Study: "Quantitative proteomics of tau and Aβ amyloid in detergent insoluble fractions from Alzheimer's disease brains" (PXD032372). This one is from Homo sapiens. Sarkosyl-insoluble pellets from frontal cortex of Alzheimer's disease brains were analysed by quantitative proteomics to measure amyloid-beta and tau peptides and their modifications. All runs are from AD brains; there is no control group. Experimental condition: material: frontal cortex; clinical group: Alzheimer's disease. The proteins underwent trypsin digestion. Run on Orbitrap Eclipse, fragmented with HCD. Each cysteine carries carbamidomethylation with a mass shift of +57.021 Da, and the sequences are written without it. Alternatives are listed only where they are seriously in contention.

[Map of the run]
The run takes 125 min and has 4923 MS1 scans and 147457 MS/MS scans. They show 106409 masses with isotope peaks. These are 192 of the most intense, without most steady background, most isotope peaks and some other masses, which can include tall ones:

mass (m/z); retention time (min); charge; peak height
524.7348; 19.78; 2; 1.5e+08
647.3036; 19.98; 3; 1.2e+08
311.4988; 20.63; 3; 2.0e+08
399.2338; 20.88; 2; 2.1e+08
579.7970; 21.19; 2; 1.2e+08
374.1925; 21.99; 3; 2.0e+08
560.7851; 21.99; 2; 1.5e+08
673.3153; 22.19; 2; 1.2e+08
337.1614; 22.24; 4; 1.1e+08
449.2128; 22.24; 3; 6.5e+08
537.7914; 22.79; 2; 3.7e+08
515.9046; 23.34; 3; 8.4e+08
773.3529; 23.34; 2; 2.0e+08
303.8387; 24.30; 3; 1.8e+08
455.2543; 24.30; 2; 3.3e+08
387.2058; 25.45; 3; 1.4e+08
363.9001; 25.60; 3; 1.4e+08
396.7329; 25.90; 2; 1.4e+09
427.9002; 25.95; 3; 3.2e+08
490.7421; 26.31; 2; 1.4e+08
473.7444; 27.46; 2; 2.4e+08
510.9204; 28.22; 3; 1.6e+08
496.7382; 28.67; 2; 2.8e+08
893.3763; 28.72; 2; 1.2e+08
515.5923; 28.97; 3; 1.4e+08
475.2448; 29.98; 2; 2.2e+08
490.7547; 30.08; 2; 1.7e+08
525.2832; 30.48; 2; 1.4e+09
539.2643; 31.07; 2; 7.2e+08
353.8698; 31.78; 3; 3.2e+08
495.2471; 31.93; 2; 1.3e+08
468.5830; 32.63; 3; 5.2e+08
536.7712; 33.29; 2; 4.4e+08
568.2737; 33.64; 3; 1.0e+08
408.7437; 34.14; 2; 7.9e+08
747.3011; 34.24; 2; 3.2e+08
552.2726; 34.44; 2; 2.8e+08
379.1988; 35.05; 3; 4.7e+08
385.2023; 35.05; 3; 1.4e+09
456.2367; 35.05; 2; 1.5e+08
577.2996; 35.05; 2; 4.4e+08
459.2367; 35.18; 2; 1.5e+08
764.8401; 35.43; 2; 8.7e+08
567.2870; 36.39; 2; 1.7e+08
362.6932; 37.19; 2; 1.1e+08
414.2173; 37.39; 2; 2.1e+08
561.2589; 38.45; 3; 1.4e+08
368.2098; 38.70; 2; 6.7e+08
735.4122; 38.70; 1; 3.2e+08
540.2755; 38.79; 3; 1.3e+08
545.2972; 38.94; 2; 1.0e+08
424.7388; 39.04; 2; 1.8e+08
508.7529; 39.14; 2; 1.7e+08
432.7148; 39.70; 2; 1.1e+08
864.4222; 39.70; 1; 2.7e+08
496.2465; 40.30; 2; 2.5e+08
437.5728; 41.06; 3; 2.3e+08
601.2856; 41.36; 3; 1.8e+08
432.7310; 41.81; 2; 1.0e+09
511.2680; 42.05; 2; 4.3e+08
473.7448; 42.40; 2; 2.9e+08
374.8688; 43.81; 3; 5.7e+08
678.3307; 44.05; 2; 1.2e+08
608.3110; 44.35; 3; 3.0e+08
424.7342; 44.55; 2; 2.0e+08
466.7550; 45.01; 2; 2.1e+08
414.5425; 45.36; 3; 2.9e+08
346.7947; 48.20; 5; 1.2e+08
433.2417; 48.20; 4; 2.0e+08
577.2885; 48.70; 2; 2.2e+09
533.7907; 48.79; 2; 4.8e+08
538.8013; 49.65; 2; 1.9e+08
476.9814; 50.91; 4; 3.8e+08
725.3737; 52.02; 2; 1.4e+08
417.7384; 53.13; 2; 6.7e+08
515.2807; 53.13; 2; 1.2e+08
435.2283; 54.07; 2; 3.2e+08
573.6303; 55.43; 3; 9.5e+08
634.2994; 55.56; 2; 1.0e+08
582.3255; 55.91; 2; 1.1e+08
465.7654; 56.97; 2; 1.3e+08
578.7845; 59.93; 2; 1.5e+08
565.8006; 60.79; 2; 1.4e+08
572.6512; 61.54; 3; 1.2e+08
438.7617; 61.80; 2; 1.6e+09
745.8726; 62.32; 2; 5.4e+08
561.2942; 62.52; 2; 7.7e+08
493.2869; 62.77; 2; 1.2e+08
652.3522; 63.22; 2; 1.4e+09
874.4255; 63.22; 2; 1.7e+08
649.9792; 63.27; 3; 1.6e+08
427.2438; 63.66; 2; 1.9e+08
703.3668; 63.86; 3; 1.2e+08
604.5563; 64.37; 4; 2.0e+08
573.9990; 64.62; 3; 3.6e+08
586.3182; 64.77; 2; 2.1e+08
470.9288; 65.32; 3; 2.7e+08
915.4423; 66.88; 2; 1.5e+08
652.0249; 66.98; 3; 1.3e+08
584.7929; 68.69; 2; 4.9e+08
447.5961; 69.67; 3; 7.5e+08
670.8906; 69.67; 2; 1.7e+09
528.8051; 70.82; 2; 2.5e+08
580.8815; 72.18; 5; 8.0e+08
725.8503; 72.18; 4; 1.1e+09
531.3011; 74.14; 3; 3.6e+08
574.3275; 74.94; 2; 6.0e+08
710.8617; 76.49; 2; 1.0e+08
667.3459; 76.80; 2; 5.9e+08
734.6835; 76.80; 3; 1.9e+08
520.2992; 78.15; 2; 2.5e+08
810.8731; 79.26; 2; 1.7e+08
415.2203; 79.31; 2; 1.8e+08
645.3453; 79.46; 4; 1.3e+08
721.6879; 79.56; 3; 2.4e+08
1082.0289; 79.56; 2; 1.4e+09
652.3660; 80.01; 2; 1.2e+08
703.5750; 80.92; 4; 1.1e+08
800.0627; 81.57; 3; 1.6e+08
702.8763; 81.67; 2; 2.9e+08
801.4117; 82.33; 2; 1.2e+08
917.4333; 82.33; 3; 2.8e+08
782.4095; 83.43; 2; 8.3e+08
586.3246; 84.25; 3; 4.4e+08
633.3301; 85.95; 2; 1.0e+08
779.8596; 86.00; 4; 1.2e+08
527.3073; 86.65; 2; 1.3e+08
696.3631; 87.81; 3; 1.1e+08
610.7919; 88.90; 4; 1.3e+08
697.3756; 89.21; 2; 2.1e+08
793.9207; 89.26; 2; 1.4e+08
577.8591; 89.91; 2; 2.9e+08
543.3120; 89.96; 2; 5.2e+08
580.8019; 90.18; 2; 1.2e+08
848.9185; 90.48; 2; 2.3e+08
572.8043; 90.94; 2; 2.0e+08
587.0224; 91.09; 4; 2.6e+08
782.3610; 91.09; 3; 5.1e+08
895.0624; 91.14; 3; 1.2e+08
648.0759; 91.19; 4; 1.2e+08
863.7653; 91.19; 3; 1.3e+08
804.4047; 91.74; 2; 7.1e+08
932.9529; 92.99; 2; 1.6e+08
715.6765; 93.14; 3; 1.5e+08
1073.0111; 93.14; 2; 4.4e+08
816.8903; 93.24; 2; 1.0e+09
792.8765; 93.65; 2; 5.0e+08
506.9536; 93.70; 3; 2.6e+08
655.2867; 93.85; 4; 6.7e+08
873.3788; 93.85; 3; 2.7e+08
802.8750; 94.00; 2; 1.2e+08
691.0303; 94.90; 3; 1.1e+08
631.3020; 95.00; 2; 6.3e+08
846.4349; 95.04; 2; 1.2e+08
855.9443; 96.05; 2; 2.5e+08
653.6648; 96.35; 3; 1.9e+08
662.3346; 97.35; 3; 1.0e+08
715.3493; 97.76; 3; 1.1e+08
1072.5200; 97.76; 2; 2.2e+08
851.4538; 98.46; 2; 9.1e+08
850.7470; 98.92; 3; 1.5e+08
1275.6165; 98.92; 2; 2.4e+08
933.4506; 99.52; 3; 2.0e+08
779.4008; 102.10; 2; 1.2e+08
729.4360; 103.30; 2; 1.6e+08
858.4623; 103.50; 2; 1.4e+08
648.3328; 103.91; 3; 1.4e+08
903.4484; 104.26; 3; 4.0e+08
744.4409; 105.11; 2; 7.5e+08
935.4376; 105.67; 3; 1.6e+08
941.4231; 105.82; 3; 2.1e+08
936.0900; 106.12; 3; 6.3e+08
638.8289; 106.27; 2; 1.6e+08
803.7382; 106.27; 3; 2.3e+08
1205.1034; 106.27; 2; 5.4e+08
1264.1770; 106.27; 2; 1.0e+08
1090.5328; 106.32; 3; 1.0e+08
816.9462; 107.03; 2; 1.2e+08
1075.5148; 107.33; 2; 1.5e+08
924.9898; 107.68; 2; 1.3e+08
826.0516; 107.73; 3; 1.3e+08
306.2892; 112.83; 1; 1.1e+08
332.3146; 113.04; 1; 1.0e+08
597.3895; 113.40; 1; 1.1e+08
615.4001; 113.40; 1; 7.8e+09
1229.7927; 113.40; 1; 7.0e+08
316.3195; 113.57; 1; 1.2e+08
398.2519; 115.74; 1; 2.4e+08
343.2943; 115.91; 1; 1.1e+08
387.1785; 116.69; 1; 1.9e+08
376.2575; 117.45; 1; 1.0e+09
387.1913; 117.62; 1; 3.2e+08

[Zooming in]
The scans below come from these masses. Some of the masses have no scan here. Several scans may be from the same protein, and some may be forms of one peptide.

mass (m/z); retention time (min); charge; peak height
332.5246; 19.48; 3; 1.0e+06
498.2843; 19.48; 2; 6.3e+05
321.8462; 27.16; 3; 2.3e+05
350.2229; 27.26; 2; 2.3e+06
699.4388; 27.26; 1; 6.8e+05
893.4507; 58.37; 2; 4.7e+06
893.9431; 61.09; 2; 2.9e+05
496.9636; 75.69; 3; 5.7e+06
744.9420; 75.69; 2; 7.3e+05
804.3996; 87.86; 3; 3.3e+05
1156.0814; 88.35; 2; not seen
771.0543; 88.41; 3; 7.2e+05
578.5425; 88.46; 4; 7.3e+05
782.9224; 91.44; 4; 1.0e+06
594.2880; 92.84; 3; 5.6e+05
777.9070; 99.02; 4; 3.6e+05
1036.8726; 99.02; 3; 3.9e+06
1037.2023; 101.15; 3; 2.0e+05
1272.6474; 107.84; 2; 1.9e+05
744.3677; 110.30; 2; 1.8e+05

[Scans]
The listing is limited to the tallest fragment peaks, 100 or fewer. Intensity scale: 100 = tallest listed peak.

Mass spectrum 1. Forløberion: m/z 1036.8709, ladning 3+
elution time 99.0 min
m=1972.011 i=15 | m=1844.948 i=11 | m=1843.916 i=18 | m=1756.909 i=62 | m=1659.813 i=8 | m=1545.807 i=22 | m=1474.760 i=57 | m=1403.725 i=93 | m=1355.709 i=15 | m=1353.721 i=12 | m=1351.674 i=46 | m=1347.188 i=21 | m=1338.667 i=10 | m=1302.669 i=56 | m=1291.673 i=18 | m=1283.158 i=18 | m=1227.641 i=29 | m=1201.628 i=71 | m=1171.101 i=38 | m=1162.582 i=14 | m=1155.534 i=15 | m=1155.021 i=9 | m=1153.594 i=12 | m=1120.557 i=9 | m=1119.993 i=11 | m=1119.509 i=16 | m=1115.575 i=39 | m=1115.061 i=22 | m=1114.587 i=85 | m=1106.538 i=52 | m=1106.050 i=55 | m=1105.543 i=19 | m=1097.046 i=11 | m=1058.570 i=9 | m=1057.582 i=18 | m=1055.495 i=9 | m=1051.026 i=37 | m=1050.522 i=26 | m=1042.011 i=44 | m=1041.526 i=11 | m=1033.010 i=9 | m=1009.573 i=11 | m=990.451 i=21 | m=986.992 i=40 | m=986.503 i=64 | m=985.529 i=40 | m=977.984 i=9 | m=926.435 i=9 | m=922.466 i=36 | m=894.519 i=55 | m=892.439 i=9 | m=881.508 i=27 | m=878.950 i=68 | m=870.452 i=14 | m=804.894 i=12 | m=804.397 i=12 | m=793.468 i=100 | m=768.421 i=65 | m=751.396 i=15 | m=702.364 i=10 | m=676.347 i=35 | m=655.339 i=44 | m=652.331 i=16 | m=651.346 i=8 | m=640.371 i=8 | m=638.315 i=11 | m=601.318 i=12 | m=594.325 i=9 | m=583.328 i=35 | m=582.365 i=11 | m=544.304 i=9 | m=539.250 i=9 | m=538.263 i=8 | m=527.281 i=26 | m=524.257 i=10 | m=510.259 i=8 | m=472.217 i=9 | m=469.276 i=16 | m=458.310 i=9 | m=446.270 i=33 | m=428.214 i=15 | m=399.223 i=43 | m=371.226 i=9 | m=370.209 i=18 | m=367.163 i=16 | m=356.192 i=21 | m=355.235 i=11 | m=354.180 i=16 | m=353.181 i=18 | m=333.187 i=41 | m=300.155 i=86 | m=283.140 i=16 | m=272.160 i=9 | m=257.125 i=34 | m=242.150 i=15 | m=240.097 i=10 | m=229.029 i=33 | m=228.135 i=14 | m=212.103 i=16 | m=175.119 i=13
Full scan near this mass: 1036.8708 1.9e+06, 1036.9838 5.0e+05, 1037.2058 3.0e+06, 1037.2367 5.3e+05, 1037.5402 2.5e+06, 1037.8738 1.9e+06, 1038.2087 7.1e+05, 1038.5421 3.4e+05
Explained peaks: y1 +R (175.119), y3 +SA (333.187), y4 +L (446.270), y5 +H (583.328), y7 +PL (793.468), y8 +T (894.519), y9 +Y (1057.582), y10 +G (1114.587), y11 +S (1201.628), y11 2+ (601.318), y12 +T (1302.669), y13 +T (1403.725), y13 2+ (702.364), y14 +A (1474.760), y15 +A (1545.807), y16 +N (1659.813), y17 +P (1756.909), y17 2+ (878.950), y18 +S (1843.916), y18 2+ (922.466), y20 +GA (1972.011), y20 2+ (986.503), y21 2+ +Q (1050.522), y23 2+ +LQ (1171.101), y24 2+ +L (1227.641), y25 2+ +Q (1291.673), y26 2+ +Q (1355.709), b3 +ADI (300.155), b4 +V (399.223), b5 +Q (527.281), b6 +Q (655.339), b7 +L (768.421), b8 +L (881.508), b9 +Q (1009.573), y17-NH3 2+ (870.452), y20-NH3 2+ (977.984), y21-H2O 2+ (1041.526), y21-NH3 2+ (1042.011), y22-H2O 2+ (1105.543), y22-NH3 2+ (1106.050), y23-NH3 2+ (1162.582), y25-NH3 2+ (1283.158), y26-NH3 2+ (1347.188), b5-NH3 (510.259), b6-NH3 (638.315), b7-NH3 (751.396), a3 (272.160), a4 (371.226), internal PN (212.103), internal VQ (228.135), internal QL (242.150), internal QQ (257.125), internal PNA (283.140), internal QLL (355.235), internal VQQ (356.192), internal QQL (370.209), internal IVQQ (469.276), y21 2+ isotope (1051.026)
Ranked matches:
1. ADIVQQLLQQGASPNAATTSGYTPLHLSAR (confident)
Source protein: Ankyrin-3 (ANK3, Q12955)

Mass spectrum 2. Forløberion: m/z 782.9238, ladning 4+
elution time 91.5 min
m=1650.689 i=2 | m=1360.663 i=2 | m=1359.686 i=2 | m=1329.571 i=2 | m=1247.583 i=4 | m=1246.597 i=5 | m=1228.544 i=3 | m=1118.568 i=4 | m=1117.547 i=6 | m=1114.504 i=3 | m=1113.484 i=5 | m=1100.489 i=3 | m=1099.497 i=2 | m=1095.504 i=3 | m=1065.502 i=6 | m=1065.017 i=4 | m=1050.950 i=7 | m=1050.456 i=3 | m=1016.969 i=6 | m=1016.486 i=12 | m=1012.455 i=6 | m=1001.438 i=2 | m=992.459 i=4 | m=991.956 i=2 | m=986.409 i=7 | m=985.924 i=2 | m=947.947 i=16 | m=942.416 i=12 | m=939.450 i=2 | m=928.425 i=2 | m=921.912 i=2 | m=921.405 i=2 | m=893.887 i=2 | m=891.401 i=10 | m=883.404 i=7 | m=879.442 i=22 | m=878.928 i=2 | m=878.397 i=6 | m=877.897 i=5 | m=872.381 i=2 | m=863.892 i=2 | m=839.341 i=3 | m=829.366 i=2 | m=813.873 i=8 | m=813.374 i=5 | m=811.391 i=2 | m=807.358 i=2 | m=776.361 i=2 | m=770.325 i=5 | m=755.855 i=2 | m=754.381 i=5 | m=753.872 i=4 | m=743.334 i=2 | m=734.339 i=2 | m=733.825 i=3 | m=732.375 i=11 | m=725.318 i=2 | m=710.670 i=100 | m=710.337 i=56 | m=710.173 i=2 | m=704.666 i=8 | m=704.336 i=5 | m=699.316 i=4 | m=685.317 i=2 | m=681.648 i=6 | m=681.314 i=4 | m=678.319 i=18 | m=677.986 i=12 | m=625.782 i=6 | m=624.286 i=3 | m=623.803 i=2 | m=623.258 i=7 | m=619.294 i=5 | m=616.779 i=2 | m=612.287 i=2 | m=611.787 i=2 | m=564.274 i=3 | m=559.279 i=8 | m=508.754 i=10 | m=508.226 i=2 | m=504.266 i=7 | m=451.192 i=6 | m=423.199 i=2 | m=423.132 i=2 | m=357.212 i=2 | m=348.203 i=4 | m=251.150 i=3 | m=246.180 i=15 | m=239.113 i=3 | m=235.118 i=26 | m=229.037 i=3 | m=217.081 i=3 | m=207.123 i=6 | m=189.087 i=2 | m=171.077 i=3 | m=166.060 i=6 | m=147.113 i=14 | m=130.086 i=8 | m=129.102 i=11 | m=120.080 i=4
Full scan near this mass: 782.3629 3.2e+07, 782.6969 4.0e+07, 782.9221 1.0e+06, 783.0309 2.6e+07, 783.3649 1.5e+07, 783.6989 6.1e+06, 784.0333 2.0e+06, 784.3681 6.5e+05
Explained peaks: none
Ranked matches: unknown
Part of the spectrum fits: TDPHLCDFLETHFLDEEVK/3 at m/z 782.36, with y1 (147.113), b2 (217.081), y2 (246.180), b4 (451.192), y4 (504.266), b5 (564.274), y5 (619.294), y6 (732.375), b7 (839.341), y7 (879.442), b8 (986.409), y9 (1117.547), y10 (1246.597), b11 (1329.571), y11 (1359.686)

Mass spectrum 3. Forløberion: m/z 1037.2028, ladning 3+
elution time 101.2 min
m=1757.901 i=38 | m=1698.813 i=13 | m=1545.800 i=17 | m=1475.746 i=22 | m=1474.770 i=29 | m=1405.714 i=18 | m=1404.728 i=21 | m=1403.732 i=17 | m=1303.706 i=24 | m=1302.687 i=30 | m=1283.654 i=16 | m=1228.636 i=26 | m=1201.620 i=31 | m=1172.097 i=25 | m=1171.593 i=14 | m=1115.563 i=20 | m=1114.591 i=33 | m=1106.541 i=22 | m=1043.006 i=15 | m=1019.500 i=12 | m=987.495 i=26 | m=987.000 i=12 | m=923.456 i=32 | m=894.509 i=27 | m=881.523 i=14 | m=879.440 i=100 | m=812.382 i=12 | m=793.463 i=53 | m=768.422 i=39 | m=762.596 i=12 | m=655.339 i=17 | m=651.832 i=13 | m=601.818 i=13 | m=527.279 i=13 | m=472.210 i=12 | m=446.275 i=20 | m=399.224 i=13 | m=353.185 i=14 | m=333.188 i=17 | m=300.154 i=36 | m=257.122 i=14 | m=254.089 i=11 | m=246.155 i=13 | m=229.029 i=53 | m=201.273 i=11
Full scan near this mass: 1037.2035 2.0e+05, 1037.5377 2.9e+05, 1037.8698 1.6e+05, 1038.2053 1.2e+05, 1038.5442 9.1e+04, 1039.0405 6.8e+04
Compared with scan 1, the neutral mass is about 1.00 Da heavier. The peaks in common include scan 1's y7, y8, y10, y11, y12, y13, y14 and y15. Shifted by that mass, divided by the ion's charge: that scan's y17 to 1757.901, y17 2+ to 879.440, y20 2+ to 987.000, y23 2+ to 1171.593.
Explained peaks: y2 +AR (246.155), y3 +S (333.188), y4 +L (446.275), y7 +PLH (793.463), y8 +T (894.509), y10 +GY (1114.591), y11 +S (1201.620), y12 +T (1302.687), y12 2+ (651.832), y13 +T (1403.732), y14 +A (1474.770), y15 +A (1545.800), y17 +PN(+0.98) (1757.901), y17 2+ (879.440), y20 2+ +GAS (987.000), y23 2+ +LQQ (1171.593), y27 2+ (1405.714), b3 +ADI (300.154), b4 +V (399.224), b5 +Q (527.279), b6 +Q (655.339), b7 +L (768.422), b8 +L (881.523), y22-NH3 2+ (1106.541), y25-NH3 2+ (1283.654), internal QQ (257.122), y20 2+ isotope (987.495), y23 2+ isotope (1172.097), y13 isotope (1404.728)
Ranked matches:
1. ADIVQQLLQQGASPN(+0.98)AATTSGYTPLHLSAR (probable)
Source protein: Ankyrin-3 (ANK3, Q12955)

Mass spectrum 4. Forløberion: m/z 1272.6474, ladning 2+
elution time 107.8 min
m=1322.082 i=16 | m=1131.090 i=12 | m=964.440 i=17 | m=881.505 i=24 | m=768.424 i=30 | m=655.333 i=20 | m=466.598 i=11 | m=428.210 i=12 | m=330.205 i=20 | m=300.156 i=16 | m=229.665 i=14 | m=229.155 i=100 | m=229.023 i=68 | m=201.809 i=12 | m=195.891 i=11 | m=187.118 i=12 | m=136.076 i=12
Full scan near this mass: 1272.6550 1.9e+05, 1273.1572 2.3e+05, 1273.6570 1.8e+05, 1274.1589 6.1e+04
Relative to scan 1, the neutral mass is about 564.31 Da lighter. Recurring here: that scan's b3, b6, b7 and b8. Moved by the same mass: that scan's y7 to 229.155 (y2 here), y8 to 330.205 (y3 here).
Explained peaks: y2 +PL (229.155), y3 +T (330.205), b3 +ADI (300.156), b6 +VQQ (655.333), b7 +L (768.424), b8 +L (881.505), immonium Y (136.076)
Ranked matches:
1. ADIVQQLLQQGASPNAATTSGYTPL (probable)
Source protein: Ankyrin-3 (ANK3, Q12955)

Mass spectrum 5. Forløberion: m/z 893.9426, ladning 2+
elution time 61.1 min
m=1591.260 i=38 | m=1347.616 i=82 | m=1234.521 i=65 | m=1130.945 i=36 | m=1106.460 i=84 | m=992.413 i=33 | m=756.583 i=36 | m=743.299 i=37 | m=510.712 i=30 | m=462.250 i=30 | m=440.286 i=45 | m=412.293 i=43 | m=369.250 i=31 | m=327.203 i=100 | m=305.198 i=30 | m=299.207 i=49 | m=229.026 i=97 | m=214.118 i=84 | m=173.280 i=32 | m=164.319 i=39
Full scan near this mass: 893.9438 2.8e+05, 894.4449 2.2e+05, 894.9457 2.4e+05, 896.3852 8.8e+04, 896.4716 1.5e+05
Explained peaks: y4 (462.250), y9 (992.413), y10 +N (1106.460), y11 +Q (1234.521), y12 +L (1347.616), b3 +AAA (214.118), b4 +L (327.203), b5 +L (440.286), a4 (299.207), a5 (412.293), internal AALL (369.250)
Ranked matches:
1. AAALLLQNDN(+0.98)NADVESK (possible)
2. AAALLLQNDNN(+0.98)ADVESK (possible)
The doubt is over which residue is modified.
Source protein: Ankyrin-3 (ANK3, Q12955)

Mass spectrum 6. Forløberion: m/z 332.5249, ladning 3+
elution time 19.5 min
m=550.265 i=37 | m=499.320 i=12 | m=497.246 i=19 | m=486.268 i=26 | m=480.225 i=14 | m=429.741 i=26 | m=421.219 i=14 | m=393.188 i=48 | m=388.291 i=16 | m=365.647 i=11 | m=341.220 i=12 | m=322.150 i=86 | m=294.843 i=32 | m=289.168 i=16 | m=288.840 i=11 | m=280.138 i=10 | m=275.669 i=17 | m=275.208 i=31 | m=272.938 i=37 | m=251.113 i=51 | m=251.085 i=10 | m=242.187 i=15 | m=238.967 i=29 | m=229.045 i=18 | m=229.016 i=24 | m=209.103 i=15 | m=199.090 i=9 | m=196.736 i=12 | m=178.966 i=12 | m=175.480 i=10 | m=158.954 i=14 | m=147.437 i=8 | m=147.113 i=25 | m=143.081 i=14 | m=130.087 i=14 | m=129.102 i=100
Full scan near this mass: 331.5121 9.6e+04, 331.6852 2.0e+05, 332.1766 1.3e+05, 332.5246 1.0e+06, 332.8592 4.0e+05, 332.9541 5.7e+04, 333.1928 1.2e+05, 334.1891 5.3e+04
Explained peaks: y1 +K (147.113), y2 +K (275.208), y3 +L (388.291), y8 3+ (294.843), b2 +(+42.01)-AH (251.113), b3 +A (322.150), b4 +A (393.188), b5 +S (480.225), y1-H2O (129.102), y1-NH3 (130.087), y4-NH3 (499.320), internal HAA (280.138)
Ranked matches:
1. (+42.01)-AHAASQLKK (confident)
Source protein: Ankyrin-3 (ANK3, Q12955)

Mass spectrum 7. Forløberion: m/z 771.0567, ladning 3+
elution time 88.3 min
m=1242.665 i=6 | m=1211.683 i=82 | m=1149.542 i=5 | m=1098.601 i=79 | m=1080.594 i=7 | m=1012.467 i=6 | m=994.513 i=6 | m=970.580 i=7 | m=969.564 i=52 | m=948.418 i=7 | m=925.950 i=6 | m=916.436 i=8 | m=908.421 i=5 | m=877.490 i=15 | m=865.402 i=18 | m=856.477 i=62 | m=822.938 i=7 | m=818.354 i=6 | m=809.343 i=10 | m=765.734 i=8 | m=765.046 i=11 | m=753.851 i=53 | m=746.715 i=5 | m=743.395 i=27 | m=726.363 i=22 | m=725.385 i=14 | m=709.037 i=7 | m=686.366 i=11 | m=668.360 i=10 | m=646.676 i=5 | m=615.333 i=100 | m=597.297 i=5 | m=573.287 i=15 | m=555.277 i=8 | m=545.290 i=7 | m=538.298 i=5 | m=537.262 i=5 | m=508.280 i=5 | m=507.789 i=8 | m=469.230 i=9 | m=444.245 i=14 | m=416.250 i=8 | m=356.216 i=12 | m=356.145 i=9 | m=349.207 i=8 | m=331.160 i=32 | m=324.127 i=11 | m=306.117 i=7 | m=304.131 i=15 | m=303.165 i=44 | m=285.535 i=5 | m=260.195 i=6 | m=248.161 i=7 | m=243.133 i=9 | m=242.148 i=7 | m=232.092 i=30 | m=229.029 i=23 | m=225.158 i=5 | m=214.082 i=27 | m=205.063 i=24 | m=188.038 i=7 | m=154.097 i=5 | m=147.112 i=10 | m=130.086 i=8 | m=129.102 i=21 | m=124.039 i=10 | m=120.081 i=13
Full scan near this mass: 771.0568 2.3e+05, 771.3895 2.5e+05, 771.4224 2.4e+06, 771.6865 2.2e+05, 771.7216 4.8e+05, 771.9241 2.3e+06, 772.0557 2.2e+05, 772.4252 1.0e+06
Explained peaks: y1 +K (147.112), y2 +T (248.161), y3 +T (349.207), y9 (877.490), y10 2+ +H (507.789), y12 +LD (1242.665), y16 2+ (822.938), y19 2+ +EDV (994.513), y20 3+ +H (709.037), b3 +EGH (324.127), b8 (809.343), y1-H2O (129.102), y1-NH3 (130.086), y14-NH3 2+ (743.395), b3-H2O (306.117), b18-H2O 2+ (916.436), p-H2O 3+ (765.046), immonium F (120.081)
Ranked matches:
1. EGHEDVAAFLLDHGASLSITTK (probable)
Source protein: Ankyrin-3 (ANK3, Q12955)
Likely co-fragmented peptide: SSGVLEILQPEEIK/2 at m/z 771.42, with b3 (232.092), y2 (260.195), b4 (331.160), b5 (444.245), b6 (573.287), y5 (615.333), b7 (686.366), y7 (856.477), y8 (969.564), y9 (1098.601), y10 (1211.683)

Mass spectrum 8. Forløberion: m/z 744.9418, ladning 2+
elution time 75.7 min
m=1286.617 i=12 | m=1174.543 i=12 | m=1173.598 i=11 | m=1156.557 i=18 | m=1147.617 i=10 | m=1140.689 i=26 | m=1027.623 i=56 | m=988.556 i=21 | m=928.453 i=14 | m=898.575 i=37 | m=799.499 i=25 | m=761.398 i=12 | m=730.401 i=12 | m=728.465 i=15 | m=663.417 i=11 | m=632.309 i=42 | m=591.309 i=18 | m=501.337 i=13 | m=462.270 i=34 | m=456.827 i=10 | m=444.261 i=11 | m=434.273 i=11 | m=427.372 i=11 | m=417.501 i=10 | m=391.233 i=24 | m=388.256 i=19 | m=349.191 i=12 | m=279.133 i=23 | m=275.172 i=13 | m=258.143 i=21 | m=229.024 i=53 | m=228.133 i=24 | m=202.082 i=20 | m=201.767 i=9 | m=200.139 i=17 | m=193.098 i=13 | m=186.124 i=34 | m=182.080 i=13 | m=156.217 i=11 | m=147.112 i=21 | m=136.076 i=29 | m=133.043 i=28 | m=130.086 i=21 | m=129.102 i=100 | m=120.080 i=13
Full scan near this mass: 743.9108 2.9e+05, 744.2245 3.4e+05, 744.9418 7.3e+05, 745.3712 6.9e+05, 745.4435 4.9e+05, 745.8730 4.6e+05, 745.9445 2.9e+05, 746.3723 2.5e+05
Explained peaks: y1 +K (147.112), y2 +Q (275.172), y3 +L (388.256), y4 +L (501.337), y6 +NL (728.465), y7 +A (799.499), y8 +V (898.575), y9 +E (1027.623), y10 +L (1140.689), y12 2+ +GK (663.417), b3 +YGK (349.191), b4 +L (462.270), b5 +E (591.309), b9 (988.556), y1-H2O (129.102), y1-NH3 (130.086), y2-NH3 (258.143), b4-H2O (444.261), a2 (193.098), a4 (434.273), internal GK (186.124), internal NL-CO (200.139), internal NL (228.133), immonium Y (136.076)
Ranked matches:
1. YGKLEVANLLLQK (confident)
Source protein: Ankyrin-3 (ANK3, Q12955)

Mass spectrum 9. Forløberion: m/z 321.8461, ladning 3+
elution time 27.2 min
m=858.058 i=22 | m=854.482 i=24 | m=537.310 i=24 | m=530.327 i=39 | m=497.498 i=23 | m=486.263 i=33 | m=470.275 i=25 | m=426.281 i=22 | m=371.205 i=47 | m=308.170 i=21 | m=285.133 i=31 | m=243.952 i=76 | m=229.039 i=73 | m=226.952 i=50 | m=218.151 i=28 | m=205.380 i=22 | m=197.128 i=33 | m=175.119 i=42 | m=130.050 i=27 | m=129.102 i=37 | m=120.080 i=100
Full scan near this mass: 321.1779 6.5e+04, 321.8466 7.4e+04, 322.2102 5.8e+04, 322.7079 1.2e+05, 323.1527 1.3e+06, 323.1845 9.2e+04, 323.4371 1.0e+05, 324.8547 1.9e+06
Explained peaks: none
Ranked matches: unknown

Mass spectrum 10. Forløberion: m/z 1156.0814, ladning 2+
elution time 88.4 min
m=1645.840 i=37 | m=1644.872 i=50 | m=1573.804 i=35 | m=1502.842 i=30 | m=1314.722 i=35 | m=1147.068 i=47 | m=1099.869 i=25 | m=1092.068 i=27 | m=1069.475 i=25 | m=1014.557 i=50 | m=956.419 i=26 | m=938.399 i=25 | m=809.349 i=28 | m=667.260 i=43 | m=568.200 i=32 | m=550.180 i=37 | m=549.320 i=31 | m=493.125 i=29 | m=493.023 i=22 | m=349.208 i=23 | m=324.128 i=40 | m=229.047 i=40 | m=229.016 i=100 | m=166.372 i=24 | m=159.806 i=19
Same neutral mass as scan 7, in a different charge state and at about the same time. Shared peaks include that scan's b3, b8 and y3.
Explained peaks: y3 +TTK (349.208), y5 +SI (549.320), y10 (1014.557), y14 (1502.842), y16 +AA (1644.872), b3 +EGH (324.128), b5 +ED (568.200), b6 +V (667.260), b8 +AA (809.349), b9 +F (956.419), b10 +L (1069.475), b5-H2O (550.180), b9-H2O (938.399), p-H2O 2+ (1147.068)
Ranked matches:
1. EGHEDVAAFLLDHGASLSITTK (probable)
Source protein: Ankyrin-3 (ANK3, Q12955)

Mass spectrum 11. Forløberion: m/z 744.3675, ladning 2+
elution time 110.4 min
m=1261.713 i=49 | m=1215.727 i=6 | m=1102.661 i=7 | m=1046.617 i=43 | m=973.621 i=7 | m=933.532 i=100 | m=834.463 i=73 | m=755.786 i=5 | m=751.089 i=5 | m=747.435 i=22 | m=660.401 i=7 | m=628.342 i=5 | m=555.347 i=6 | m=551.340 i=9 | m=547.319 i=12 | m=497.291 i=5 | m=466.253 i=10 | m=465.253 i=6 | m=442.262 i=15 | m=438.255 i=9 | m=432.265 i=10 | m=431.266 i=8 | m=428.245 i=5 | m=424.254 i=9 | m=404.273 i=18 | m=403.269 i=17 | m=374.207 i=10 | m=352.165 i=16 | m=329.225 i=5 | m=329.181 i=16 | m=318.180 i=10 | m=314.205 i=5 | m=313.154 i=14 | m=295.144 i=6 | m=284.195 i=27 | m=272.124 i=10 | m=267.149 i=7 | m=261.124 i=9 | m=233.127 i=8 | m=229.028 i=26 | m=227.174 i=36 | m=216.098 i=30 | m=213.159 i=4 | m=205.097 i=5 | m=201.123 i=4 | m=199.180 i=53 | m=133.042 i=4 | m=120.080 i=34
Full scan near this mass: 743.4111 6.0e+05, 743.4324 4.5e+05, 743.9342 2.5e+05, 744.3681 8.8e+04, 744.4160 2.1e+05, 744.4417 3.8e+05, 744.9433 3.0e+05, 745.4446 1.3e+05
Explained peaks: none
Ranked matches: not identified
Part of the spectrum fits: LISQIVSSITASLR/2 at m/z 744.44, with b2 (227.174), b3 (314.205), y5 (547.319), b5 (555.347), y6 (660.401), y7 (747.435), y8 (834.463), y9 (933.532), y10 (1046.617), y12 (1261.713)

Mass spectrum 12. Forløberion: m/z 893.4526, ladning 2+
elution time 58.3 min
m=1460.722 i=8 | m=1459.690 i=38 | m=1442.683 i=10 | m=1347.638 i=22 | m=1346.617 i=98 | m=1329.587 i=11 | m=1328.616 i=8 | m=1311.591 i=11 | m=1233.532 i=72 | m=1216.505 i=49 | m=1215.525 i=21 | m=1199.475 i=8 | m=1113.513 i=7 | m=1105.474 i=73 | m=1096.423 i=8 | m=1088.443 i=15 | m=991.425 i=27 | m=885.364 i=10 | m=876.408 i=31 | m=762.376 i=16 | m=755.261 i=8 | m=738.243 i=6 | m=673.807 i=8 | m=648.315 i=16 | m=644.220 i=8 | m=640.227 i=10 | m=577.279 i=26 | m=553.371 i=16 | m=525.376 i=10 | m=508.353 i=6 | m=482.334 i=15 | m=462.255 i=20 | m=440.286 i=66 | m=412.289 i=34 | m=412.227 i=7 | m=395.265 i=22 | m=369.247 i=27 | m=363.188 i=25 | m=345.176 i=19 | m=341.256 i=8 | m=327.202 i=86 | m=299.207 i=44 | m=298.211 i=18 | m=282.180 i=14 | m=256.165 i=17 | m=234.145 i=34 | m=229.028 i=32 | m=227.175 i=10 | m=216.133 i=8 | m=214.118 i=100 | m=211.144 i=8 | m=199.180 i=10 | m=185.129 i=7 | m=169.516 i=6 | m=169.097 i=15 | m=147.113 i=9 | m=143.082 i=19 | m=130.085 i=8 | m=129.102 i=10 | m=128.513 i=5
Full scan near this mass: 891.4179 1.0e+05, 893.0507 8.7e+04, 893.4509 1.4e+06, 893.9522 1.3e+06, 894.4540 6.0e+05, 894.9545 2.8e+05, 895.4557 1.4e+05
Explained peaks: y1 +K (147.113), y2 +S (234.145), y3 +E (363.188), y4 +V (462.255), y5 +D (577.279), y6 +A (648.315), y8 +NN (876.408), y9 +D (991.425), y10 +N (1105.474), y11 +Q (1233.532), y12 +L (1346.617), y12 2+ (673.807), y13 +L (1459.690), b2 +AA (143.082), b3 +A (214.118), b4 +L (327.202), b5 +L (440.286), b6 +L (553.371), y1-H2O (129.102), y1-NH3 (130.085), y2-H2O (216.133), y3-H2O (345.176), y10-NH3 (1088.443), y11-H2O (1215.525), y11-NH3 (1216.505), y12-H2O (1328.616), y12-NH3 (1329.587), y13-NH3 (1442.683), a4 (299.207), a5 (412.289), a6 (525.376), internal AL (185.129), internal LL-CO (199.180), internal LL (227.175), internal AAL (256.165), internal ALL (298.211), internal AALL (369.247)
Ranked matches:
1. AAALLLQNDNNADVESK (confident)
Source protein: Ankyrin-3 (ANK3, Q12955)

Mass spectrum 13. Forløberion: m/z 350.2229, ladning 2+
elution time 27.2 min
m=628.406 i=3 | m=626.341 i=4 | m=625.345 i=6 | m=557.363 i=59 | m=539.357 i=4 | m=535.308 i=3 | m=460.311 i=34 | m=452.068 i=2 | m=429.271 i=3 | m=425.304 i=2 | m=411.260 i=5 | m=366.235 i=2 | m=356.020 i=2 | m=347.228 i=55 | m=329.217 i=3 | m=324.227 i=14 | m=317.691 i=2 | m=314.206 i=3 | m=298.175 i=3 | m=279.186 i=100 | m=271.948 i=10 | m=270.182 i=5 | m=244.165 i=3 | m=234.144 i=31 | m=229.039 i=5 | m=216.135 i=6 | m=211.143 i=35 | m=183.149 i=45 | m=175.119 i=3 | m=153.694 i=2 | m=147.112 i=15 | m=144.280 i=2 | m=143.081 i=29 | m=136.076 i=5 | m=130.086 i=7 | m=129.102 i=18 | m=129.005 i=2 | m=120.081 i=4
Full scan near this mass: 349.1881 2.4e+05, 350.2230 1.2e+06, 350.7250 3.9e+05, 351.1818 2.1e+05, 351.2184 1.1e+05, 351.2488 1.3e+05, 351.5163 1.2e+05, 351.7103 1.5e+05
Explained peaks: y1 +K (147.112), y2 +S (234.144), y3 +L (347.228), y4 +I (460.311), y5 +P (557.363), y5 2+ (279.186), y6 +A (628.406), b2 +AA (143.081), y1-H2O (129.102), y1-NH3 (130.086), y2-H2O (216.135), y3-H2O (329.217), y5-H2O (539.357), y5-H2O 2+ (270.182), internal PI-CO (183.149), internal PI (211.143), internal ILS (314.206), internal PIL (324.227), internal PILS (411.260)
Ranked matches:
1. AAPILSK (confident)
Source protein: Ankyrin-3 (ANK3, Q12955)

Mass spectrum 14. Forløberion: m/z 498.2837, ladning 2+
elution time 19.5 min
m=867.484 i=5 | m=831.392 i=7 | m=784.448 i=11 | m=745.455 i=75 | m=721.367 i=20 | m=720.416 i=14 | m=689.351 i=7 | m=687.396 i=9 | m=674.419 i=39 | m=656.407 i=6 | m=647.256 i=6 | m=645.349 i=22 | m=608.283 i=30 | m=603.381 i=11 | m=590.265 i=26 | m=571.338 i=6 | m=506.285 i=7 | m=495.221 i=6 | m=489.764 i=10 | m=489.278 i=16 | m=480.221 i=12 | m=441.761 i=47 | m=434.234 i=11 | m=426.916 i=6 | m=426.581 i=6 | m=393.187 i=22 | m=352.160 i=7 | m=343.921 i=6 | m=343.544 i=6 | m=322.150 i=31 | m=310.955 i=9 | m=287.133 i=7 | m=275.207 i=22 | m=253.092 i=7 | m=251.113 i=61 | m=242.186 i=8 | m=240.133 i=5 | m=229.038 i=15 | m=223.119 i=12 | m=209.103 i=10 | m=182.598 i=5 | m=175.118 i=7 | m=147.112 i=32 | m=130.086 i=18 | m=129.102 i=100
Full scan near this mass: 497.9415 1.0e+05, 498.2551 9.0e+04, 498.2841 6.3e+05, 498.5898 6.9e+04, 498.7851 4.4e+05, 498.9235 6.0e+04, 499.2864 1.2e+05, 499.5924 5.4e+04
The same neutral mass as scan 6, at another charge and at about the same time. Shared peaks include that scan's b2, b3, b4, b5, y1 and y2.
Explained peaks: y1 +K (147.112), y2 +K (275.207), y5 +SQL (603.381), y6 +A (674.419), y7 +A (745.455), y8 2+ +H (441.761), b2 +(+42.01)-AH (251.113), b3 +A (322.150), b4 +A (393.187), b5 +S (480.221), b6 +Q (608.283), b7 +L (721.367), y1-H2O (129.102), y1-NH3 (130.086), y6-H2O (656.407), b6-H2O (590.265), a2 (223.119), p-H2O 2+ (489.278), internal HA (209.103), internal LK (242.186), internal ASQ (287.133)
Ranked matches:
1. (+42.01)-AHAASQLKK (confident)
Source protein: Ankyrin-3 (ANK3, Q12955)

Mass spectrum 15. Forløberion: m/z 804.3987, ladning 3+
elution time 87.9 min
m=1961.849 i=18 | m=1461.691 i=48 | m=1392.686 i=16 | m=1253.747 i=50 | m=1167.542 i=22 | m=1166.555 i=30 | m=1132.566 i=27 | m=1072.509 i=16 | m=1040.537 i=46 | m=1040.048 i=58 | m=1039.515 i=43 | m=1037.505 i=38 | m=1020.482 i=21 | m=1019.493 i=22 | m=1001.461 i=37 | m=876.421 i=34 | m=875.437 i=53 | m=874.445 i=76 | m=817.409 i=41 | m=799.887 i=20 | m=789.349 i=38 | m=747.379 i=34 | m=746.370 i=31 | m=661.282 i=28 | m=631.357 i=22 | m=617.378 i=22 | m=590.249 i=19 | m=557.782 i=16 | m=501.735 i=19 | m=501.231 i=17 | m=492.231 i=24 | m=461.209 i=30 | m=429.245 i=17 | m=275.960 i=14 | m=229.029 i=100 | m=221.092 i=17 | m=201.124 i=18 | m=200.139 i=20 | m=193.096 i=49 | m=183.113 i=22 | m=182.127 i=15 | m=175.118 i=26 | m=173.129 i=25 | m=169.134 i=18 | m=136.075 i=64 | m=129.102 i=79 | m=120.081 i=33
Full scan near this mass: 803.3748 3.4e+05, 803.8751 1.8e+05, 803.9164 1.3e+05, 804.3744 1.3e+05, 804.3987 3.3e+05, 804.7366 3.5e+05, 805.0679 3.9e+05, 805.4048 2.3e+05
Explained peaks: y1 +R (175.118), y6 (631.357), y7 +D (746.370), y8 +A (817.409), y9 +G (874.445), y10 +Y (1037.505), y11 +E (1166.555), y13 +LL (1392.686), y14 2+ +T (747.379), b9 (1019.493), b10 +L (1132.566), y4-NH3 (429.245), y10-NH3 (1020.482), b9-H2O (1001.461), b9-H2O 2+ (501.231), b9-NH3 2+ (501.735), b10-H2O 2+ (557.782), immonium Y (136.075)
Ranked matches:
1. KNQM(+15.99)DIATTLLEYGADANAVTR (probable)
Source protein: Ankyrin-3 (ANK3, Q12955)

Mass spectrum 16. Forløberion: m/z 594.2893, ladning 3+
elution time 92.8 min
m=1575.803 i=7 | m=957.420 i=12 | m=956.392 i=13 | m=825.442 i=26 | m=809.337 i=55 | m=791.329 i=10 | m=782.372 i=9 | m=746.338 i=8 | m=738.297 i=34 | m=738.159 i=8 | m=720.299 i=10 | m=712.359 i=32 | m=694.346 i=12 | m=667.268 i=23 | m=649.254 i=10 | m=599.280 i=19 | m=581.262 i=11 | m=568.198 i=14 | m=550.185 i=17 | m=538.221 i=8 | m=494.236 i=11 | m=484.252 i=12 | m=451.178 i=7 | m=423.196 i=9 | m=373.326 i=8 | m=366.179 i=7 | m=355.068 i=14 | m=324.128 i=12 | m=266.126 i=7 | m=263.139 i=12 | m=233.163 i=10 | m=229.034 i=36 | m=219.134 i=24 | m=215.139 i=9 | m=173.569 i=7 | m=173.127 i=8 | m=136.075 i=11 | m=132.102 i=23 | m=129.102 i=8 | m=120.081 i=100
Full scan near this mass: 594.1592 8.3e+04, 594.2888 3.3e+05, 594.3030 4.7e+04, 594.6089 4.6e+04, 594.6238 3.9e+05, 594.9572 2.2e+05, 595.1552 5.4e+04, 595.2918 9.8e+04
Against scan 10, the neutral mass is about 530.30 Da lighter. Shared peaks include that scan's b3, b5, b6 and b8. Moved by the same mass: scan 10's y10 to 484.252 (y5 here).
Explained peaks: y1 +L (132.102), y2 +S (219.134), y5 +HGA (484.252), y6 +D (599.280), y7 +L (712.359), y8 +L (825.442), b3 +EGH (324.128), b5 +ED (568.198), b6 +V (667.268), b7 +A (738.297), b8 +A (809.337), b9 +F (956.392), b14 2+ (746.338), y6-H2O (581.262), y7-H2O (694.346), b5-H2O (550.185), b6-H2O (649.254), b7-H2O (720.299), b8-H2O (791.329), internal HGA (266.126), internal LDHG (423.196), immonium F (120.081)
Ranked matches:
1. EGHEDVAAFLLDHGASL (confident)
Source protein: Ankyrin-3 (ANK3, Q12955)

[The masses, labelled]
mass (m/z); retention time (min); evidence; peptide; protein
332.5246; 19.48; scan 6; (+42.01)-AHAASQLKK; ANK3
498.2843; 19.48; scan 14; (+42.01)-AHAASQLKK; ANK3
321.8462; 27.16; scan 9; unlabelled; -
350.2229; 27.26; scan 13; AAPILSK; ANK3
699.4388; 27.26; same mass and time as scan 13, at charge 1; AAPILSK; ANK3
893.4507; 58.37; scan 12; AAALLLQNDNNADVESK; ANK3
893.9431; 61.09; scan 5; AAALLLQNDN(+0.98)NADVESK (site uncertain); ANK3
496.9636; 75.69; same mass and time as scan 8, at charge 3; YGKLEVANLLLQK; ANK3
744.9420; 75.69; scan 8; YGKLEVANLLLQK; ANK3
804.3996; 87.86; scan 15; KNQM(+15.99)DIATTLLEYGADANAVTR; ANK3
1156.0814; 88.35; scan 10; EGHEDVAAFLLDHGASLSITTK; ANK3
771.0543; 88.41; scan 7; EGHEDVAAFLLDHGASLSITTK; ANK3
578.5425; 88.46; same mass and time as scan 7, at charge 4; EGHEDVAAFLLDHGASLSITTK; ANK3
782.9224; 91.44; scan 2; unlabelled; -
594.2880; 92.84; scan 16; EGHEDVAAFLLDHGASL; ANK3
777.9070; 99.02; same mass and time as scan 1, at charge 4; ADIVQQLLQQGASPNAATTSGYTPLHLSAR; ANK3
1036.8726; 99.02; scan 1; ADIVQQLLQQGASPNAATTSGYTPLHLSAR; ANK3
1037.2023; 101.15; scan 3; ADIVQQLLQQGASPN(+0.98)AATTSGYTPLHLSAR; ANK3
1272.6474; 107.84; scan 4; ADIVQQLLQQGASPNAATTSGYTPL; ANK3
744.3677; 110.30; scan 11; unlabelled; -

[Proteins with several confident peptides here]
- Scans 1, 3, 4, 5, 6, 7, 8, 10, 12, 13, 14, 15 and 16: 9 peptides of Ankyrin-3 (ANK3, Q12955). These scans cover residues 2-10, 217-233, 324-330, 512-563, 575-587 and 641-662 of its 4377 residues.